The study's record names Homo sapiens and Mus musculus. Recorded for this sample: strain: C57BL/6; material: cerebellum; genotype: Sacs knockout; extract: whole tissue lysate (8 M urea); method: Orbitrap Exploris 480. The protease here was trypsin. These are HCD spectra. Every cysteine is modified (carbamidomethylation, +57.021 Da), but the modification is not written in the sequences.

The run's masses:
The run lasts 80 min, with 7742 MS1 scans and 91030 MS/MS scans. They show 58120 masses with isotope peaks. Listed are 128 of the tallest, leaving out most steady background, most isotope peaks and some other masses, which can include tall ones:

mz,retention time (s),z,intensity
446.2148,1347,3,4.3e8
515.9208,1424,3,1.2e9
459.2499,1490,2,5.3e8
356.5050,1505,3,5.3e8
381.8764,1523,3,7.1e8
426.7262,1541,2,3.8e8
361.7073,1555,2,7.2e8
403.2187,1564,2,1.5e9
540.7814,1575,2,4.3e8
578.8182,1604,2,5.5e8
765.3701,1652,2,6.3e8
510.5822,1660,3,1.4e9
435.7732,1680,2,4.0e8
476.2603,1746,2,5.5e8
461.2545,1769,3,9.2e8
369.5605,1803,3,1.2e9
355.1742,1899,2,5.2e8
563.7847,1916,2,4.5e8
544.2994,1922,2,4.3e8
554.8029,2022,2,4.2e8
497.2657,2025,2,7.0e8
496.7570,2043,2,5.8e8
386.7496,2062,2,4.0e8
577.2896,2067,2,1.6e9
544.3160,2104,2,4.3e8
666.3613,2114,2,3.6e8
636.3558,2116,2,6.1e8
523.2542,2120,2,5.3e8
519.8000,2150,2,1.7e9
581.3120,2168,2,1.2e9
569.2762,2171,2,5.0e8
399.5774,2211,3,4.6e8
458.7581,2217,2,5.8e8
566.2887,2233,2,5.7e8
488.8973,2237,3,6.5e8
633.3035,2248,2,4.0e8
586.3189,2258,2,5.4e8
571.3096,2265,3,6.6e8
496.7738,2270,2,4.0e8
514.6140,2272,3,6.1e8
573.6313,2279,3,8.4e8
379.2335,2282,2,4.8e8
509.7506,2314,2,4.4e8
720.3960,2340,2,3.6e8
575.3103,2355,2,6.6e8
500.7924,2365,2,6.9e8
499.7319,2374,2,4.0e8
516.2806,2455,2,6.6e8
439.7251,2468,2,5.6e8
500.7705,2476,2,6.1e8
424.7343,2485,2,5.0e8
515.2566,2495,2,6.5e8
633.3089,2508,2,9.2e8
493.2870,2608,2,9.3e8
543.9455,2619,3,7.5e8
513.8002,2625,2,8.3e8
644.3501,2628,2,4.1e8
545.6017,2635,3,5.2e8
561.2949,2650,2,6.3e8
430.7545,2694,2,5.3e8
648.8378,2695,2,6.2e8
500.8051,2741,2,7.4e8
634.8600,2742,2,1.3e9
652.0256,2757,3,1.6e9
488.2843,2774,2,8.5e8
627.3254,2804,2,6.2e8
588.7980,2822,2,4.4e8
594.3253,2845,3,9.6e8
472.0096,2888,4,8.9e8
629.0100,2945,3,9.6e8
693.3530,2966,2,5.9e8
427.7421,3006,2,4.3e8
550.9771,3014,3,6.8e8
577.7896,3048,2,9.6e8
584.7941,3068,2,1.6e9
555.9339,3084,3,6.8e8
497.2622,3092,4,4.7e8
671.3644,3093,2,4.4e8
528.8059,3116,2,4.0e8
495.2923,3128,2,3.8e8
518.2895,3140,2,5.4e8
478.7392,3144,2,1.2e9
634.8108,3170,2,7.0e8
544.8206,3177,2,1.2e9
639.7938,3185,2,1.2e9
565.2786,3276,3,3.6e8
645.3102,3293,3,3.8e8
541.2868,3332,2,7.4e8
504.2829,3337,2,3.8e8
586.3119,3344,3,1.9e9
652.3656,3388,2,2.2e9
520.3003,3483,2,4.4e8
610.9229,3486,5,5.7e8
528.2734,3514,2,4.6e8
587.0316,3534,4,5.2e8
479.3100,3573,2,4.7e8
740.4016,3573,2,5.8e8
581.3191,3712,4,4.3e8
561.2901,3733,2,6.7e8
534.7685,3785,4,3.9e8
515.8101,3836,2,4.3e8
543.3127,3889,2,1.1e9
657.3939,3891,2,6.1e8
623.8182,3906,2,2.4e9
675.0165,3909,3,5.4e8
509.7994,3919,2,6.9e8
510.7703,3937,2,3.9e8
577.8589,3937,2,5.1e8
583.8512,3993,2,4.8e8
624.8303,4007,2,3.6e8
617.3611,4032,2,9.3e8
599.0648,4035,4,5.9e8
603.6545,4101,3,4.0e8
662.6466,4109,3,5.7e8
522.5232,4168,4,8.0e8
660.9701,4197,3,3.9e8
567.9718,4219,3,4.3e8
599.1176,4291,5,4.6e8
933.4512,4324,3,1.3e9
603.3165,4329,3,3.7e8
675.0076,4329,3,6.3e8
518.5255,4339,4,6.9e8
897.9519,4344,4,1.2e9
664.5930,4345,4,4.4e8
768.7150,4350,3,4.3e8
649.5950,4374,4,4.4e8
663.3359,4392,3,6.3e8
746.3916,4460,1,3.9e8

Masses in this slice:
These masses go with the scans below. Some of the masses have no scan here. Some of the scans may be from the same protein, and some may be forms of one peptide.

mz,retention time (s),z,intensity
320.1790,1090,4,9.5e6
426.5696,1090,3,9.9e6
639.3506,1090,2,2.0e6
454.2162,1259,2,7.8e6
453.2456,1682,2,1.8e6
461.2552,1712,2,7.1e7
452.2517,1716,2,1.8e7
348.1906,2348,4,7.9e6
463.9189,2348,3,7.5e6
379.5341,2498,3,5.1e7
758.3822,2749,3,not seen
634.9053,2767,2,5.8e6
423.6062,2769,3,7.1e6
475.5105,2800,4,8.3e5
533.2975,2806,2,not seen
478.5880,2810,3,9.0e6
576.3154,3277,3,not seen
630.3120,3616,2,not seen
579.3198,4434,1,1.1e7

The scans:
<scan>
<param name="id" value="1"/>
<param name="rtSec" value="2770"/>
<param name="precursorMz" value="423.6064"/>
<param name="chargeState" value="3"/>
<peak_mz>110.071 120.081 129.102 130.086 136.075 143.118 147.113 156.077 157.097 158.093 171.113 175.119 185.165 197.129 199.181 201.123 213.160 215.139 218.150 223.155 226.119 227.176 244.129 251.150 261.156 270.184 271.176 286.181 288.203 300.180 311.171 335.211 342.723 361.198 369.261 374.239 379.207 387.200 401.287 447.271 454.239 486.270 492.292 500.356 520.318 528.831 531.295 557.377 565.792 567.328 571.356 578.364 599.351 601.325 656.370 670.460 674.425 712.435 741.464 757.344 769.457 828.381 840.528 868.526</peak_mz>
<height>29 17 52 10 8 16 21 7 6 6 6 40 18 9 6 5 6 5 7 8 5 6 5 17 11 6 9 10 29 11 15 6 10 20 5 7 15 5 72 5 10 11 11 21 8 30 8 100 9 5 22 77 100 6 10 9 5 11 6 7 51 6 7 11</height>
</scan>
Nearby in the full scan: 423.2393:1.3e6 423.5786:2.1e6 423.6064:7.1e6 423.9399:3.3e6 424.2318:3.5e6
Identified fragments:
129.102 GV-CO internal
143.118 IG-CO internal
157.097 GV internal
158.093 y1-NH3
171.113 IG internal
175.119 y1
185.165 a2
199.181 LL-CO internal
213.160 b2
227.176 LL internal
270.184 IGV internal
271.176 y2-NH3
288.203 y2
300.180 b5++
369.261 b3
387.200 RTE internal
401.287 y3
486.270 VRTE internal
500.356 y4
520.318 y9-NH3++
528.831 y9++
557.377 y5
571.356 a5
578.364 y10++
599.351 b5
670.460 y6
712.435 b6
741.464 a7
769.457 b7
840.528 a8
868.526 b8
ID: IVRTEIGVLLR
Match probability: 99%
Runners-up: -

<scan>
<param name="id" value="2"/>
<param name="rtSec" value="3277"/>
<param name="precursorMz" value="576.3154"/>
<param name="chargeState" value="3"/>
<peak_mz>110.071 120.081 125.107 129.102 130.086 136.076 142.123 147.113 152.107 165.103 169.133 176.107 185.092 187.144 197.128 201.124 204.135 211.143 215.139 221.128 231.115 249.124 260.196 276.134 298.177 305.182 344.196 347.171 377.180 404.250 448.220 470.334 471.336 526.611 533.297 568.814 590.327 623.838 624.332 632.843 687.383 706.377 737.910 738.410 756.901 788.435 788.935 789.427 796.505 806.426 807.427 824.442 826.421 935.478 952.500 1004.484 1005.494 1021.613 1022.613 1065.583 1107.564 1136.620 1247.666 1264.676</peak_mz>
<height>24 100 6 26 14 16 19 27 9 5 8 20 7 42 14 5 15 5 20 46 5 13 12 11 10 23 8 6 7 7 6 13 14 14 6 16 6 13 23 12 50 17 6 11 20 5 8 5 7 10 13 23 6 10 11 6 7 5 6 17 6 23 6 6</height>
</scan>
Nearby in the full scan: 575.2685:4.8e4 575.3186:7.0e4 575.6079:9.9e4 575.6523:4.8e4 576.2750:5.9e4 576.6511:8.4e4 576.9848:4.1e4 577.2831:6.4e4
Identified fragments:
110.071 imm H
120.081 imm F
129.102 y1-H2O
130.086 y1-NH3
147.113 y1
187.144 a2
197.128 b2-H2O
201.124 VT internal
204.135 y2
215.139 b2
221.128 TF-CO internal
231.115 TF-H2O internal
249.124 TF internal
276.134 FQ internal
298.177 b3-H2O
305.182 y3
344.196 y6++
347.171 FQA internal
377.180 TFQ internal
404.250 y4
448.220 TFQA internal
533.297 y9++
568.814 y10++
590.327 y5
623.838 y11-H2O++
624.332 y11-NH3++
632.843 y11++
687.383 y6
706.377 y12++
756.901 y13++
806.426 y7-H2O
807.427 y14++
824.442 y7
935.478 y8-NH3
952.500 y8
1065.583 y9
1136.620 y10
1264.676 y11
ID: LTTFQALQHPWVTGK
Match probability: 99%
Runners-up: -

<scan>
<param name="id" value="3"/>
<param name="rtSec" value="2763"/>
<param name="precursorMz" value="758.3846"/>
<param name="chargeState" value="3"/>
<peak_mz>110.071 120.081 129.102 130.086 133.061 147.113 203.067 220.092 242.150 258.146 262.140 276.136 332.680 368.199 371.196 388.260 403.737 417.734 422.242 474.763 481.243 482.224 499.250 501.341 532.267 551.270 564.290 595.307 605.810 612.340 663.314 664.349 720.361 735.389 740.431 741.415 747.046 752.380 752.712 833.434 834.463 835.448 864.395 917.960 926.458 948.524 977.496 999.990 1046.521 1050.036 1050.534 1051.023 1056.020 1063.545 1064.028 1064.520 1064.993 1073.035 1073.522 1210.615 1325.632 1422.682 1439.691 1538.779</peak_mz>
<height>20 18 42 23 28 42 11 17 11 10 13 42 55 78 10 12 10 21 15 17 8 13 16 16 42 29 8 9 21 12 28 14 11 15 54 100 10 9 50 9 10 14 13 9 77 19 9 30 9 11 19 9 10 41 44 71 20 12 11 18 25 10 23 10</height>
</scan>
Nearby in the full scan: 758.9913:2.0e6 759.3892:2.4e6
Identified fragments:
110.071 imm H
120.081 imm F
129.102 y1-H2O
130.086 y1-NH3
147.113 y1
258.146 y2-NH3
276.136 b5++
332.680 b6++
368.199 b7++
417.734 b8++
422.242 y3
474.763 b9++
532.267 b10++
551.270 b5
605.810 b11++
663.314 b12++
664.349 b6
720.361 y12++
735.389 b7
752.380 p-H2O+++
752.712 p-NH3+++
833.434 b15++
834.463 b8
835.448 y7
917.960 b17-NH3++
926.458 b17++
948.524 y8
999.990 b18++
1046.521 b10-NH3
1050.036 y19-H2O++
1050.534 y19-H2O++ M+1
1063.545 b10
1064.028 b19++
1064.520 b19++ M+1
1210.615 b11
1325.632 b12
1422.682 y12-NH3
1439.691 y12
1538.779 y13
ID: RGEAHLAVNDFDLARADFQK
Match probability: 99%
Runners-up: -

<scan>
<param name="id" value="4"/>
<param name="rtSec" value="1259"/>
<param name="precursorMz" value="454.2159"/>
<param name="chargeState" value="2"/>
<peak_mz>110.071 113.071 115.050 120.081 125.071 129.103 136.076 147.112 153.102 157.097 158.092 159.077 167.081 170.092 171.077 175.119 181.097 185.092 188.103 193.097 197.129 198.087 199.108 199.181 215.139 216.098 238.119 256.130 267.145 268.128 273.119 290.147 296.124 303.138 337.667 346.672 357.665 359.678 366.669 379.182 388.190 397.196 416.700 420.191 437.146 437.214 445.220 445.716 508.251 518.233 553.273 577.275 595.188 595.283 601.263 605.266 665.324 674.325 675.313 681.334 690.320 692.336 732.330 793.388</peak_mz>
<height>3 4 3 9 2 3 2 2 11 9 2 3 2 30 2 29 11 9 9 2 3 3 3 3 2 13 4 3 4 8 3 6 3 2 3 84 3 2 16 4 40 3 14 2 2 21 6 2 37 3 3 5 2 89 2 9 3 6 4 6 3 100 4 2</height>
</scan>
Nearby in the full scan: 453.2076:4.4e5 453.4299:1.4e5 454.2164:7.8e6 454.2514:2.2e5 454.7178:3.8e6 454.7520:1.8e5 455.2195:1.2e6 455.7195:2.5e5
Identified fragments:
115.050 b2
120.081 imm F
157.097 PS-CO internal
158.092 y1-NH3
159.077 GT internal
167.081 PS-H2O internal
175.119 y1
181.097 TP-H2O internal
185.092 PS internal
188.103 a3
198.087 b3-H2O
199.108 TP internal
216.098 b3
238.119 GTP-H2O internal
256.130 GTP internal
273.119 y2-NH3
290.147 y2
337.667 y6-H2O++
346.672 y6++
388.190 y7-H2O++
397.196 y7++
416.700 y8-H2O++
420.191 y3-NH3
437.214 y3
508.251 y4
577.275 y5-H2O
595.283 y5
674.325 y6-H2O
675.313 y6-NH3
692.336 y6
793.388 y7
ID: GGTPSAFDR
Match probability: 99%
Runners-up: -

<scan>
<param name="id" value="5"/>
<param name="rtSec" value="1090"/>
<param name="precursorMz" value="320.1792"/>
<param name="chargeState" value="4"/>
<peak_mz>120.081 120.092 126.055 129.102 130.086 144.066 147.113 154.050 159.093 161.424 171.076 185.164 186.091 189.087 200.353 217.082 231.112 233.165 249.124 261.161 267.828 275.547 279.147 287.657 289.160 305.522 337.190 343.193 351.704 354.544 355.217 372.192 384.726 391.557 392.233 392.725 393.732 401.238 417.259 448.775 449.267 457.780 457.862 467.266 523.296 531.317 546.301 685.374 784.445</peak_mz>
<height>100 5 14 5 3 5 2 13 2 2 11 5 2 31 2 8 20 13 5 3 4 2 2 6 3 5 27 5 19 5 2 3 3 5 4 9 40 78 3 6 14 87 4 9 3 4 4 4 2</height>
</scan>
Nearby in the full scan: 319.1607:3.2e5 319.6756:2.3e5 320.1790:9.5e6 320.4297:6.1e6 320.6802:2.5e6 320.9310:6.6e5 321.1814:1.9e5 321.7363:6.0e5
Identified fragments:
120.081 imm F
129.102 y1-H2O
130.086 y1-NH3
147.113 y1
189.087 a2
217.082 b2
233.165 FL-CO internal
261.161 FL internal
267.828 y6+++
305.522 y7+++
343.193 y5-NH3++
351.704 y5++
354.544 y8+++
392.233 y6-H2O++
392.725 y6-NH3++
401.238 y6++
417.259 y3
448.775 y7-H2O++
449.267 y7-NH3++
457.780 y7++
531.317 y8++
546.301 y4
685.374 y5-NH3
784.445 y6-NH3
ID: SEFLVRENRK
Match probability: 99%
Runners-up: -

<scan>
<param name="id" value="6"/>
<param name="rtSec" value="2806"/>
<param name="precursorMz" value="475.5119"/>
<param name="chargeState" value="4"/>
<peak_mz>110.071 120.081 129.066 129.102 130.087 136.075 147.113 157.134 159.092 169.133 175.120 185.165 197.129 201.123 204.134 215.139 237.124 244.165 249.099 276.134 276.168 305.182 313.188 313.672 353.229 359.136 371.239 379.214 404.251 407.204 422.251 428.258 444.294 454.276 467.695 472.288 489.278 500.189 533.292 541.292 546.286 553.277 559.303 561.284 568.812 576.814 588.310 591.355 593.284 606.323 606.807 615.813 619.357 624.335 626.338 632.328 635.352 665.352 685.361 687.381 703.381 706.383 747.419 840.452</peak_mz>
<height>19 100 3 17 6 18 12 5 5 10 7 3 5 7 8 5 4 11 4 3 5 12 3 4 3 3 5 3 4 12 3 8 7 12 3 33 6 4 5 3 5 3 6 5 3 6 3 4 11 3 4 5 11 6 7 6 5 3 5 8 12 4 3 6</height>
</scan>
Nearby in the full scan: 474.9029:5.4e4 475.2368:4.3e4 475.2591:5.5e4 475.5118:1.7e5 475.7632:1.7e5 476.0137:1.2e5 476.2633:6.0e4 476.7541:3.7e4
Against scan 2, this peptide measures about 172.09 Da heavier. The peaks in common include that scan's y1, y2, y3 and y4.
Identified fragments:
110.071 imm H
120.081 imm F
129.102 y1-H2O
130.087 y1-NH3
147.113 y1
159.092 imm W
197.129 LT-H2O internal
201.123 VT internal
204.134 y2
215.139 LT internal
276.134 FQ internal
305.182 y3
313.188 QAL internal
353.229 b3-H2O
371.239 b3
404.251 y4
444.294 a4
454.276 b4-H2O
472.288 b4
541.292 y9++
576.814 y10++
588.310 y5-H2O
606.323 y5
619.357 b5
632.328 y11-NH3++
685.361 y6-H2O
703.381 y6
747.419 b6
840.452 y7
ID: RLTTFQALQHPW(+15.99)VTGK
Match probability: 70%
Runners-up: -

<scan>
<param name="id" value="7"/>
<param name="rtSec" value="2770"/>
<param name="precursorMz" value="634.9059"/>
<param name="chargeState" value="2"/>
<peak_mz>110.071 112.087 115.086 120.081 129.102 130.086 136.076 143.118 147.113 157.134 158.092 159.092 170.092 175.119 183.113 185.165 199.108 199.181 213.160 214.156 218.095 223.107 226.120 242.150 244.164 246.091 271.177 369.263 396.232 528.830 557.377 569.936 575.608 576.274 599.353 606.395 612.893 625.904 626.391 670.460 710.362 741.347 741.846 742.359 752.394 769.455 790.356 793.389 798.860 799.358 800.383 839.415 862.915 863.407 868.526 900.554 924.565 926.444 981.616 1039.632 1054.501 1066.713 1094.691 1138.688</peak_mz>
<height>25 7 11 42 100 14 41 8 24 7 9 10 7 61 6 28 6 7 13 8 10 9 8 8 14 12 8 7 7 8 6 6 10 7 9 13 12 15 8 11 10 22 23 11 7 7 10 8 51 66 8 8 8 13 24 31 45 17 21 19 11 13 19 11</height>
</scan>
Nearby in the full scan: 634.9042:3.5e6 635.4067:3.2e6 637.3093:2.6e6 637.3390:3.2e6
The same neutral mass as scan 1, in a different charge state and at about the same time. The peaks in common include scan 1's b3, b5, b7, b8, y1, y5, y6 and y9++.
Identified fragments:
112.087 imm R-NH3
158.092 y1-NH3
175.119 y1
185.165 a2
213.160 b2
271.177 y2-NH3
369.263 b3
528.830 y9++
557.377 y5
599.353 b5
625.904 p-H2O++
626.391 p-NH3++
670.460 y6
769.455 b7
868.526 b8
900.554 y8
981.616 b9
1039.632 y9-NH3
1094.691 b10
1138.688 y10-NH3
ID: IVRTEIGVLLR
Match probability: 99%
Runners-up: -

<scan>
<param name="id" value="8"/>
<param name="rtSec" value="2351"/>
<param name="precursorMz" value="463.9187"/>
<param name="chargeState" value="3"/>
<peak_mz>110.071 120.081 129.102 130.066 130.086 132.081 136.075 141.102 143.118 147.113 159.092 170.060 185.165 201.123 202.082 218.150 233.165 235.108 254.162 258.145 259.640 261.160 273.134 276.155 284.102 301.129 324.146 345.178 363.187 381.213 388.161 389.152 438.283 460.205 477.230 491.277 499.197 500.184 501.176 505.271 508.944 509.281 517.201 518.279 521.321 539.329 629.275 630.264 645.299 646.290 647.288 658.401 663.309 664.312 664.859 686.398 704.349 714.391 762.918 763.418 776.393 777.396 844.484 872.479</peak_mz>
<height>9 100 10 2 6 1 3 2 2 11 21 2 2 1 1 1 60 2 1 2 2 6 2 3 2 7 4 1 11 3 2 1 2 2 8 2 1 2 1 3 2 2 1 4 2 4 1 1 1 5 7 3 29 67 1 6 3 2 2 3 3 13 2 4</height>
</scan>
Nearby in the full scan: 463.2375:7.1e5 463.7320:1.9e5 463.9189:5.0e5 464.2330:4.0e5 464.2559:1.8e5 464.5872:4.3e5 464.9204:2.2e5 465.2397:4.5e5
Identified fragments:
110.071 imm H
120.081 imm F
129.102 y1-H2O
130.086 y1-NH3
136.075 imm Y
147.113 y1
159.092 imm W
201.123 y2-NH3
218.150 y2
235.108 YA internal
254.162 b2
259.640 y4++
261.160 b5-H2O++
273.134 HY-CO internal
301.129 HY internal
324.146 WH internal
381.213 y3
438.283 b4
505.271 b8++
521.321 b5-H2O
539.329 b5
658.401 a6
686.398 b6
704.349 y5
844.484 a7
872.479 b7
ID: PRLATFWHYAK
Match probability: 99%
Runners-up: -

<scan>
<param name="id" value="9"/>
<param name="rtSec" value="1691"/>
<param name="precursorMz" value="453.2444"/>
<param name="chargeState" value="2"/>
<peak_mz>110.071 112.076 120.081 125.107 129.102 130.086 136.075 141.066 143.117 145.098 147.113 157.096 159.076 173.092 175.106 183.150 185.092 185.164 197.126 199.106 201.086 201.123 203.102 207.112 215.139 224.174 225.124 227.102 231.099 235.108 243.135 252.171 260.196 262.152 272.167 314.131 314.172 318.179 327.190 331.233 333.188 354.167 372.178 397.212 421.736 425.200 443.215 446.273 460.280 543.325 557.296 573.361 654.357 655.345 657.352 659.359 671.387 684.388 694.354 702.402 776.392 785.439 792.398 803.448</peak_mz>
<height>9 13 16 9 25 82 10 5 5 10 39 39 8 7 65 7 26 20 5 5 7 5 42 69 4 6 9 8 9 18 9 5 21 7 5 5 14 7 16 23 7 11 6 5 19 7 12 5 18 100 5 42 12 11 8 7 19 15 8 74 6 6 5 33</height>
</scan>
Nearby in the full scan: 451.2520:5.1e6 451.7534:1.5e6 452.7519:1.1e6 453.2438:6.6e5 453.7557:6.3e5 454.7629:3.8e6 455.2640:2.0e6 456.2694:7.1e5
Identified fragments:
120.081 imm F
207.112 a2
235.108 b2
262.152 y2
272.167 y5++
327.190 y6-H2O++
333.188 y3
446.273 y4
543.325 y5
654.357 y6-NH3
671.387 y6
ID: SFQPLASR
Match probability: 85%
Runners-up: -
Another precursor seems to contribute: TTELEALK, charge 2, m/z 452.75; its peaks: y1 147.113, b2 203.102, y2 260.196, y3 331.233, y4 460.280, y5 573.361, y6 702.402, y7 803.448

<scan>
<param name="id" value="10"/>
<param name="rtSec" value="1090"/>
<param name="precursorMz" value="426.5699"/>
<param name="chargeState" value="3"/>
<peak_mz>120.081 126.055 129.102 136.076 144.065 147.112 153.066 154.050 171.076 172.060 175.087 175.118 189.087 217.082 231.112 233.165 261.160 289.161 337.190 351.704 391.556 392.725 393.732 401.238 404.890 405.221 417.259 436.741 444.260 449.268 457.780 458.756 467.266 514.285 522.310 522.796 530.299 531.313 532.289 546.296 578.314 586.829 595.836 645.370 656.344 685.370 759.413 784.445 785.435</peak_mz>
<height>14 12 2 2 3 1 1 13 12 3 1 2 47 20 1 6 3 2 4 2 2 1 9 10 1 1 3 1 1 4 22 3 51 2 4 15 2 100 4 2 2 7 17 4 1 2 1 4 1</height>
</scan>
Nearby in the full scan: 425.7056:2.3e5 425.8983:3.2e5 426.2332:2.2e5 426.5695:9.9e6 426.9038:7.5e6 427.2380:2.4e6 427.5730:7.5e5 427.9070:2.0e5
The same neutral mass as scan 5, at another charge and at about the same time. Recurring here: that scan's b2, y1, y3, y4, y5++, y6++, y7++ and y8++.
Identified fragments:
120.081 imm F
129.102 y1-H2O
147.112 y1
189.087 a2
217.082 b2
233.165 FL-CO internal
261.160 FL internal
351.704 y5++
392.725 y6-NH3++
401.238 y6++
417.259 y3
449.268 y7-NH3++
457.780 y7++
522.310 y8-H2O++
522.796 y8-NH3++
531.313 y8++
546.296 y4
586.829 y9-H2O++
595.836 y9++
685.370 y5-NH3
784.445 y6-NH3
ID: SEFLVRENRK
Match probability: 99%
Runners-up: -

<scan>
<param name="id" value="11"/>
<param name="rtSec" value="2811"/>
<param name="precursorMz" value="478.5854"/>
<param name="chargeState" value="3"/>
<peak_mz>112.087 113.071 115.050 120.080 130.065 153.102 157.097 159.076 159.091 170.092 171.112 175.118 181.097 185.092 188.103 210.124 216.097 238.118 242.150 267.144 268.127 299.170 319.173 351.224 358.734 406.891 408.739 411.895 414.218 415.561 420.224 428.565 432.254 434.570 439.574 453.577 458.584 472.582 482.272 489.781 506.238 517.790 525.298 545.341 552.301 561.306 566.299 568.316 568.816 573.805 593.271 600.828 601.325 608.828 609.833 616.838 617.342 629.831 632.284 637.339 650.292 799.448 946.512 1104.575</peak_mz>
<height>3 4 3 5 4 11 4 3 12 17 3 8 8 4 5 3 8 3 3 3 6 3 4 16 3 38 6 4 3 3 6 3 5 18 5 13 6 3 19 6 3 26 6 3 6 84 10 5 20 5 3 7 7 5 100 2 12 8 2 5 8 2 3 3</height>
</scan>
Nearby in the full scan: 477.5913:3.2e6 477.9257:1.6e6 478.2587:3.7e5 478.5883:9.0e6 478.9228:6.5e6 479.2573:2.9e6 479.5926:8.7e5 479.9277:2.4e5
Compared with scan 4, the neutral mass is about 526.32 Da heavier. Shared peaks include that scan's b2, b3 and y1. Moved by the same mass, divided by the ion's charge: that scan's y6++ to 609.833 (y11++ here).
Identified fragments:
112.087 imm R-NH3
115.050 b2
120.080 imm F
157.097 PS-CO internal
159.076 GT internal
171.112 LG internal
175.118 y1
185.092 PS internal
188.103 a3
216.097 b3
319.173 y3
351.224 y6++
406.891 y11+++
408.739 y7++
432.254 y4
472.582 p-H2O+++
482.272 y8++
517.790 y9++
545.341 y5
552.301 y10-H2O++
561.306 y10++
600.828 y11-H2O++
601.325 y11-NH3++
609.833 y11++
799.448 y7-NH3
946.512 y8-NH3
1104.575 y10-NH3
ID: GGTPSAFDRILGSR
Match probability: 99%
Runners-up: -

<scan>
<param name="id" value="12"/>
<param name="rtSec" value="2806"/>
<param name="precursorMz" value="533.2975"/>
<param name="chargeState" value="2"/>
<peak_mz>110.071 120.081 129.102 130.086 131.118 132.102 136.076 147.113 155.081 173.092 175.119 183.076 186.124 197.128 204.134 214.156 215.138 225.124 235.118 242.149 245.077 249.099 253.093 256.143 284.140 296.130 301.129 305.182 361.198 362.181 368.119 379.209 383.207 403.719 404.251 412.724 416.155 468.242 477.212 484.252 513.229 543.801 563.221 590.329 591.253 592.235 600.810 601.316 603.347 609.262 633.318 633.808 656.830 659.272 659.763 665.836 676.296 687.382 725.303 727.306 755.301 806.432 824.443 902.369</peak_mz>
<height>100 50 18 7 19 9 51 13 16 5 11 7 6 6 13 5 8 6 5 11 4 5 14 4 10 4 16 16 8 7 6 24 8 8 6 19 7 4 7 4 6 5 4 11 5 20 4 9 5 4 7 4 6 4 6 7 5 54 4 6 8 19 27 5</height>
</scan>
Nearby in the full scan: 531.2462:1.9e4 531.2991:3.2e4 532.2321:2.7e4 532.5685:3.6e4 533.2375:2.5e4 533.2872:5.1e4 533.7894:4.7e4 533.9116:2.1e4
Compared with scan 2, this peptide measures about 661.34 Da lighter. Recurring here: that scan's y1, y2, y3, y4, y5, y6 and y7.
Identified fragments:
110.071 imm H
129.102 y1-H2O
130.086 y1-NH3
147.113 y1
186.124 y2-H2O
204.134 y2
214.156 a2
225.124 b2-NH3
235.118 HP internal
242.149 b2
256.143 PW-CO internal
284.140 PW internal
305.182 y3
361.198 b3-H2O
362.181 b3-NH3
379.209 b3
383.207 PWV internal
403.719 y7-H2O++
404.251 y4
412.724 y7++
468.242 y8-NH3++
484.252 PWVT internal
590.329 y5
687.382 y6
806.432 y7-H2O
824.443 y7
ID: LQHPWVTGK
Match probability: 99%
Runners-up: -

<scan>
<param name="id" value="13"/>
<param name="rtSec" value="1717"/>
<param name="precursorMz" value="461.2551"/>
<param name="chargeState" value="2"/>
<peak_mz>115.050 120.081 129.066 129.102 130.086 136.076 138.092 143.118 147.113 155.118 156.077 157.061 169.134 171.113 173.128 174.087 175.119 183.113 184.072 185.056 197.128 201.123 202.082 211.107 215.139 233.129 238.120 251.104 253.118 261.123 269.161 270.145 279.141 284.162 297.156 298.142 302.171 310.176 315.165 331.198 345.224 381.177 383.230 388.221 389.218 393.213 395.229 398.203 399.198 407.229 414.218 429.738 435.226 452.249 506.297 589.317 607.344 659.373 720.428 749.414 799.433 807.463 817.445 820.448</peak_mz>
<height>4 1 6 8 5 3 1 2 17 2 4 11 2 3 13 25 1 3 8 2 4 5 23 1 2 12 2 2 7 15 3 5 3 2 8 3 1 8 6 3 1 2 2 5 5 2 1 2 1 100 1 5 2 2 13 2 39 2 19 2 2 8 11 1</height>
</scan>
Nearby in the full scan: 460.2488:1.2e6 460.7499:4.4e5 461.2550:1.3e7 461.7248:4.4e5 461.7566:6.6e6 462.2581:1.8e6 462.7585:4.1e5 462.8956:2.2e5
Identified fragments:
129.102 y1-H2O
130.086 y1-NH3
136.076 imm Y
147.113 y1
169.134 VP-CO internal
173.128 SI-CO internal
174.087 a2
183.113 SI-H2O internal
184.072 b2-H2O
185.056 b2-NH3
197.128 VP internal
201.123 SI internal
202.082 b2
215.139 IT internal
233.129 PY-CO internal
261.123 PY internal
284.162 SIT-H2O internal
297.156 b3-H2O
298.142 b3-NH3
302.171 SIT internal
310.176 y2
315.165 b3
389.218 y3-H2O
395.229 y7-H2O++
398.203 b4-H2O
407.229 y3
452.249 p-H2O++
506.297 y4
607.344 y5
720.428 y6
807.463 y7
ID: NSITVPYK
Match probability: 99%
Runners-up: -

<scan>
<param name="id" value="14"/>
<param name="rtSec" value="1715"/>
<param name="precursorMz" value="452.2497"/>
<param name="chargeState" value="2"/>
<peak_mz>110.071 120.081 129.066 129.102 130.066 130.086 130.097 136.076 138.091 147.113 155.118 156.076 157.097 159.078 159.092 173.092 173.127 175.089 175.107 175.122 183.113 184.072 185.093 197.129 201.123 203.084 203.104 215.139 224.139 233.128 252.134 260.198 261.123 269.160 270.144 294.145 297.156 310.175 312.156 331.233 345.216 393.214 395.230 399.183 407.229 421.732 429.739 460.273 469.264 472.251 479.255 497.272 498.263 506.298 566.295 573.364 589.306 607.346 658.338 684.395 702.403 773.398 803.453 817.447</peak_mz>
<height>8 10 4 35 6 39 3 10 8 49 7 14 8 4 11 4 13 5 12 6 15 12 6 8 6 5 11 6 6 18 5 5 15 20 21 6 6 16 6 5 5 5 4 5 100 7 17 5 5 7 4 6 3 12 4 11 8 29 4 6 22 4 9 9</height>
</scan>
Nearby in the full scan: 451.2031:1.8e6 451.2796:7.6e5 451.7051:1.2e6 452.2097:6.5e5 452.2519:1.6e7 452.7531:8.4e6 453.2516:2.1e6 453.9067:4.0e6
Relative to scan 13, this peptide measures about 18.01 Da lighter. The peaks in common include scan 13's y1, y2, y3, y4 and y5. Moved by the same mass: scan 13's b2 to 184.072, b3 to 297.156.
Identified fragments:
129.102 y1-H2O
130.086 y1-NH3
136.076 imm Y
147.113 y1
155.118 S(-18.01)I-CO internal
156.076 a2
173.127 TV-CO internal
183.113 S(-18.01)I internal
184.072 b2
197.129 VP internal
201.123 TV internal
215.139 IT internal
233.128 PY-CO internal
261.123 PY internal
269.160 a3
297.156 b3
310.175 y2
395.230 y7++
407.229 y3
497.272 b5
506.298 y4
607.346 y5
ID: NS(-18.01)ITVPYK
Match probability: 85%
Runners-up: -

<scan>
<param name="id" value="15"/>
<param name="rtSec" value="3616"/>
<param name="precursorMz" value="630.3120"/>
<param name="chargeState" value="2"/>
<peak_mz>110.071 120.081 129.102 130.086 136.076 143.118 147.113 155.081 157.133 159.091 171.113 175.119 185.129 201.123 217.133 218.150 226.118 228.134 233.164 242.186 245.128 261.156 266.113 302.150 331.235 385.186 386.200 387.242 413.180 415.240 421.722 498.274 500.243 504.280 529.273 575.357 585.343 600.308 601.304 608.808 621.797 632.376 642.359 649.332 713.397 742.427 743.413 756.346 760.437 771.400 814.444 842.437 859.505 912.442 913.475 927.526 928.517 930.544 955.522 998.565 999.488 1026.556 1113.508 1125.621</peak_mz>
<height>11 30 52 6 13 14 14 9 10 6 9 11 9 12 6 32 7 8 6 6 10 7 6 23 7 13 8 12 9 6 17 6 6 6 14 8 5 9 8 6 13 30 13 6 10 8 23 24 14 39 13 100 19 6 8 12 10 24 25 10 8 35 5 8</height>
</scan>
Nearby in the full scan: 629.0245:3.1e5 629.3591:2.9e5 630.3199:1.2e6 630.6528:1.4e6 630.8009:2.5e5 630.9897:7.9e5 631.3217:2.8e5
Identified fragments: no ion series assigned
ID: no confident match

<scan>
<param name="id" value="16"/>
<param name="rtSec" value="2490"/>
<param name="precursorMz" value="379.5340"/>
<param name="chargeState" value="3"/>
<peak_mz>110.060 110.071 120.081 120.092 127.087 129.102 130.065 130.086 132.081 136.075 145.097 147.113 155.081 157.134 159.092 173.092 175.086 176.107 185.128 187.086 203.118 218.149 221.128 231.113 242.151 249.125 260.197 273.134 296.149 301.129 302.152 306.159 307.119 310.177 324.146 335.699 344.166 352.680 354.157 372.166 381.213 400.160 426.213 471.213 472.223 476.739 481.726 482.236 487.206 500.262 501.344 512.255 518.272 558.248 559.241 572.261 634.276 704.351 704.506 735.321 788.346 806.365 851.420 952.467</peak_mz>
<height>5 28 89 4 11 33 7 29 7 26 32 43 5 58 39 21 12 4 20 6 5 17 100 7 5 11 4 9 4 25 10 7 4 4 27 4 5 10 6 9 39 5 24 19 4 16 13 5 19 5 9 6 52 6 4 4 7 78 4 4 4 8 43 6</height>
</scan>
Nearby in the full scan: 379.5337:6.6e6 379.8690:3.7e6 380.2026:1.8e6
Against scan 8, the neutral mass is about 253.15 Da lighter. Recurring here: scan 8's y1, y2, y3 and y5. Moved by the same mass: scan 8's b4 to 185.128 (b2 here).
Identified fragments:
110.071 imm H
120.081 imm F
129.102 y1-H2O
130.086 y1-NH3
136.075 imm Y
145.097 AT-CO internal
147.113 y1
155.081 AT-H2O internal
157.134 a2
159.092 imm W
173.092 AT internal
185.128 b2
218.149 y2
221.128 TF-CO internal
231.113 TF-H2O internal
249.125 TF internal
273.134 HY-CO internal
296.149 WH-CO internal
301.129 HY internal
324.146 WH internal
344.166 y5-NH3++
352.680 y5++
372.166 HYA internal
381.213 y3
426.213 y6++
471.213 FWH internal
476.739 y7++
487.206 WHY internal
500.262 y4-H2O
512.255 y8++
518.272 y4
558.248 WHYA internal
572.261 TFWH internal
634.276 FWHY internal
704.351 y5
851.420 y6
952.467 y7
ID: LATFWHYAK
Match probability: 99%
Runners-up: -

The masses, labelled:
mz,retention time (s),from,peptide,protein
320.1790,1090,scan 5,SEFLVRENRK,Pura (or a close relative)
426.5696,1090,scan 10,SEFLVRENRK,Pura (or a close relative)
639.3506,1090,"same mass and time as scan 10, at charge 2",SEFLVRENRK,Pura (or a close relative)
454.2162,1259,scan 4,GGTPSAFDR,Pfkm (or a close relative)
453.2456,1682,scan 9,SFQPLASR,a variant or close relative of Clasp2
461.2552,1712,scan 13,NSITVPYK,Pura
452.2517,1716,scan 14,NS(-18.01)ITVPYK,Pura
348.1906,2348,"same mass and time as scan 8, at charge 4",PRLATFWHYAK,Atp5mg
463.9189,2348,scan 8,PRLATFWHYAK,Atp5mg
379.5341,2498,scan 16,LATFWHYAK,Atp5mg
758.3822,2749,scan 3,RGEAHLAVNDFDLARADFQK,Fkbp4
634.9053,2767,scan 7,IVRTEIGVLLR,Camk4
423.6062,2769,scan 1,IVRTEIGVLLR,Camk4
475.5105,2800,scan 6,RLTTFQALQHPW(+15.99)VTGK (uncertain),"Camk4, if the peptide is right"
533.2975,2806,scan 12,LQHPWVTGK,Camk4
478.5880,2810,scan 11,GGTPSAFDRILGSR,Pfkm
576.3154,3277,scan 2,LTTFQALQHPWVTGK,Camk4
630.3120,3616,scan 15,unknown,-
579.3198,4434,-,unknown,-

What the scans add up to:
- Scans 1, 2, 7 and 12: 3 peptides of Calcium/calmodulin-dependent protein kinase type IV (Camk4, P08414). These scans cover residues 81-91 and 285-299 of its 469 residues. Scan 6 may belong here too.
- Scans 4 and 11: 2 peptides of ATP-dependent 6-phosphofructokinase, muscle type (Pfkm, P47857). These scans cover residues 302-315 of its 780 residues. 1 of the peptides could also come from a close relative.
- Scans 5, 10, 13 and 14: 2 peptides of Transcriptional activator protein Pur-alpha (Pura, P42669). These scans cover residues 144-153 and 254-261 of its 321 residues. 1 of the peptides could also come from a close relative.
- Scans 8 and 16: 2 peptides of ATP synthase F(0) complex subunit g, mitochondrial (Atp5mg, Q9CPQ8). These scans cover residues 25-35 of its 103 residues.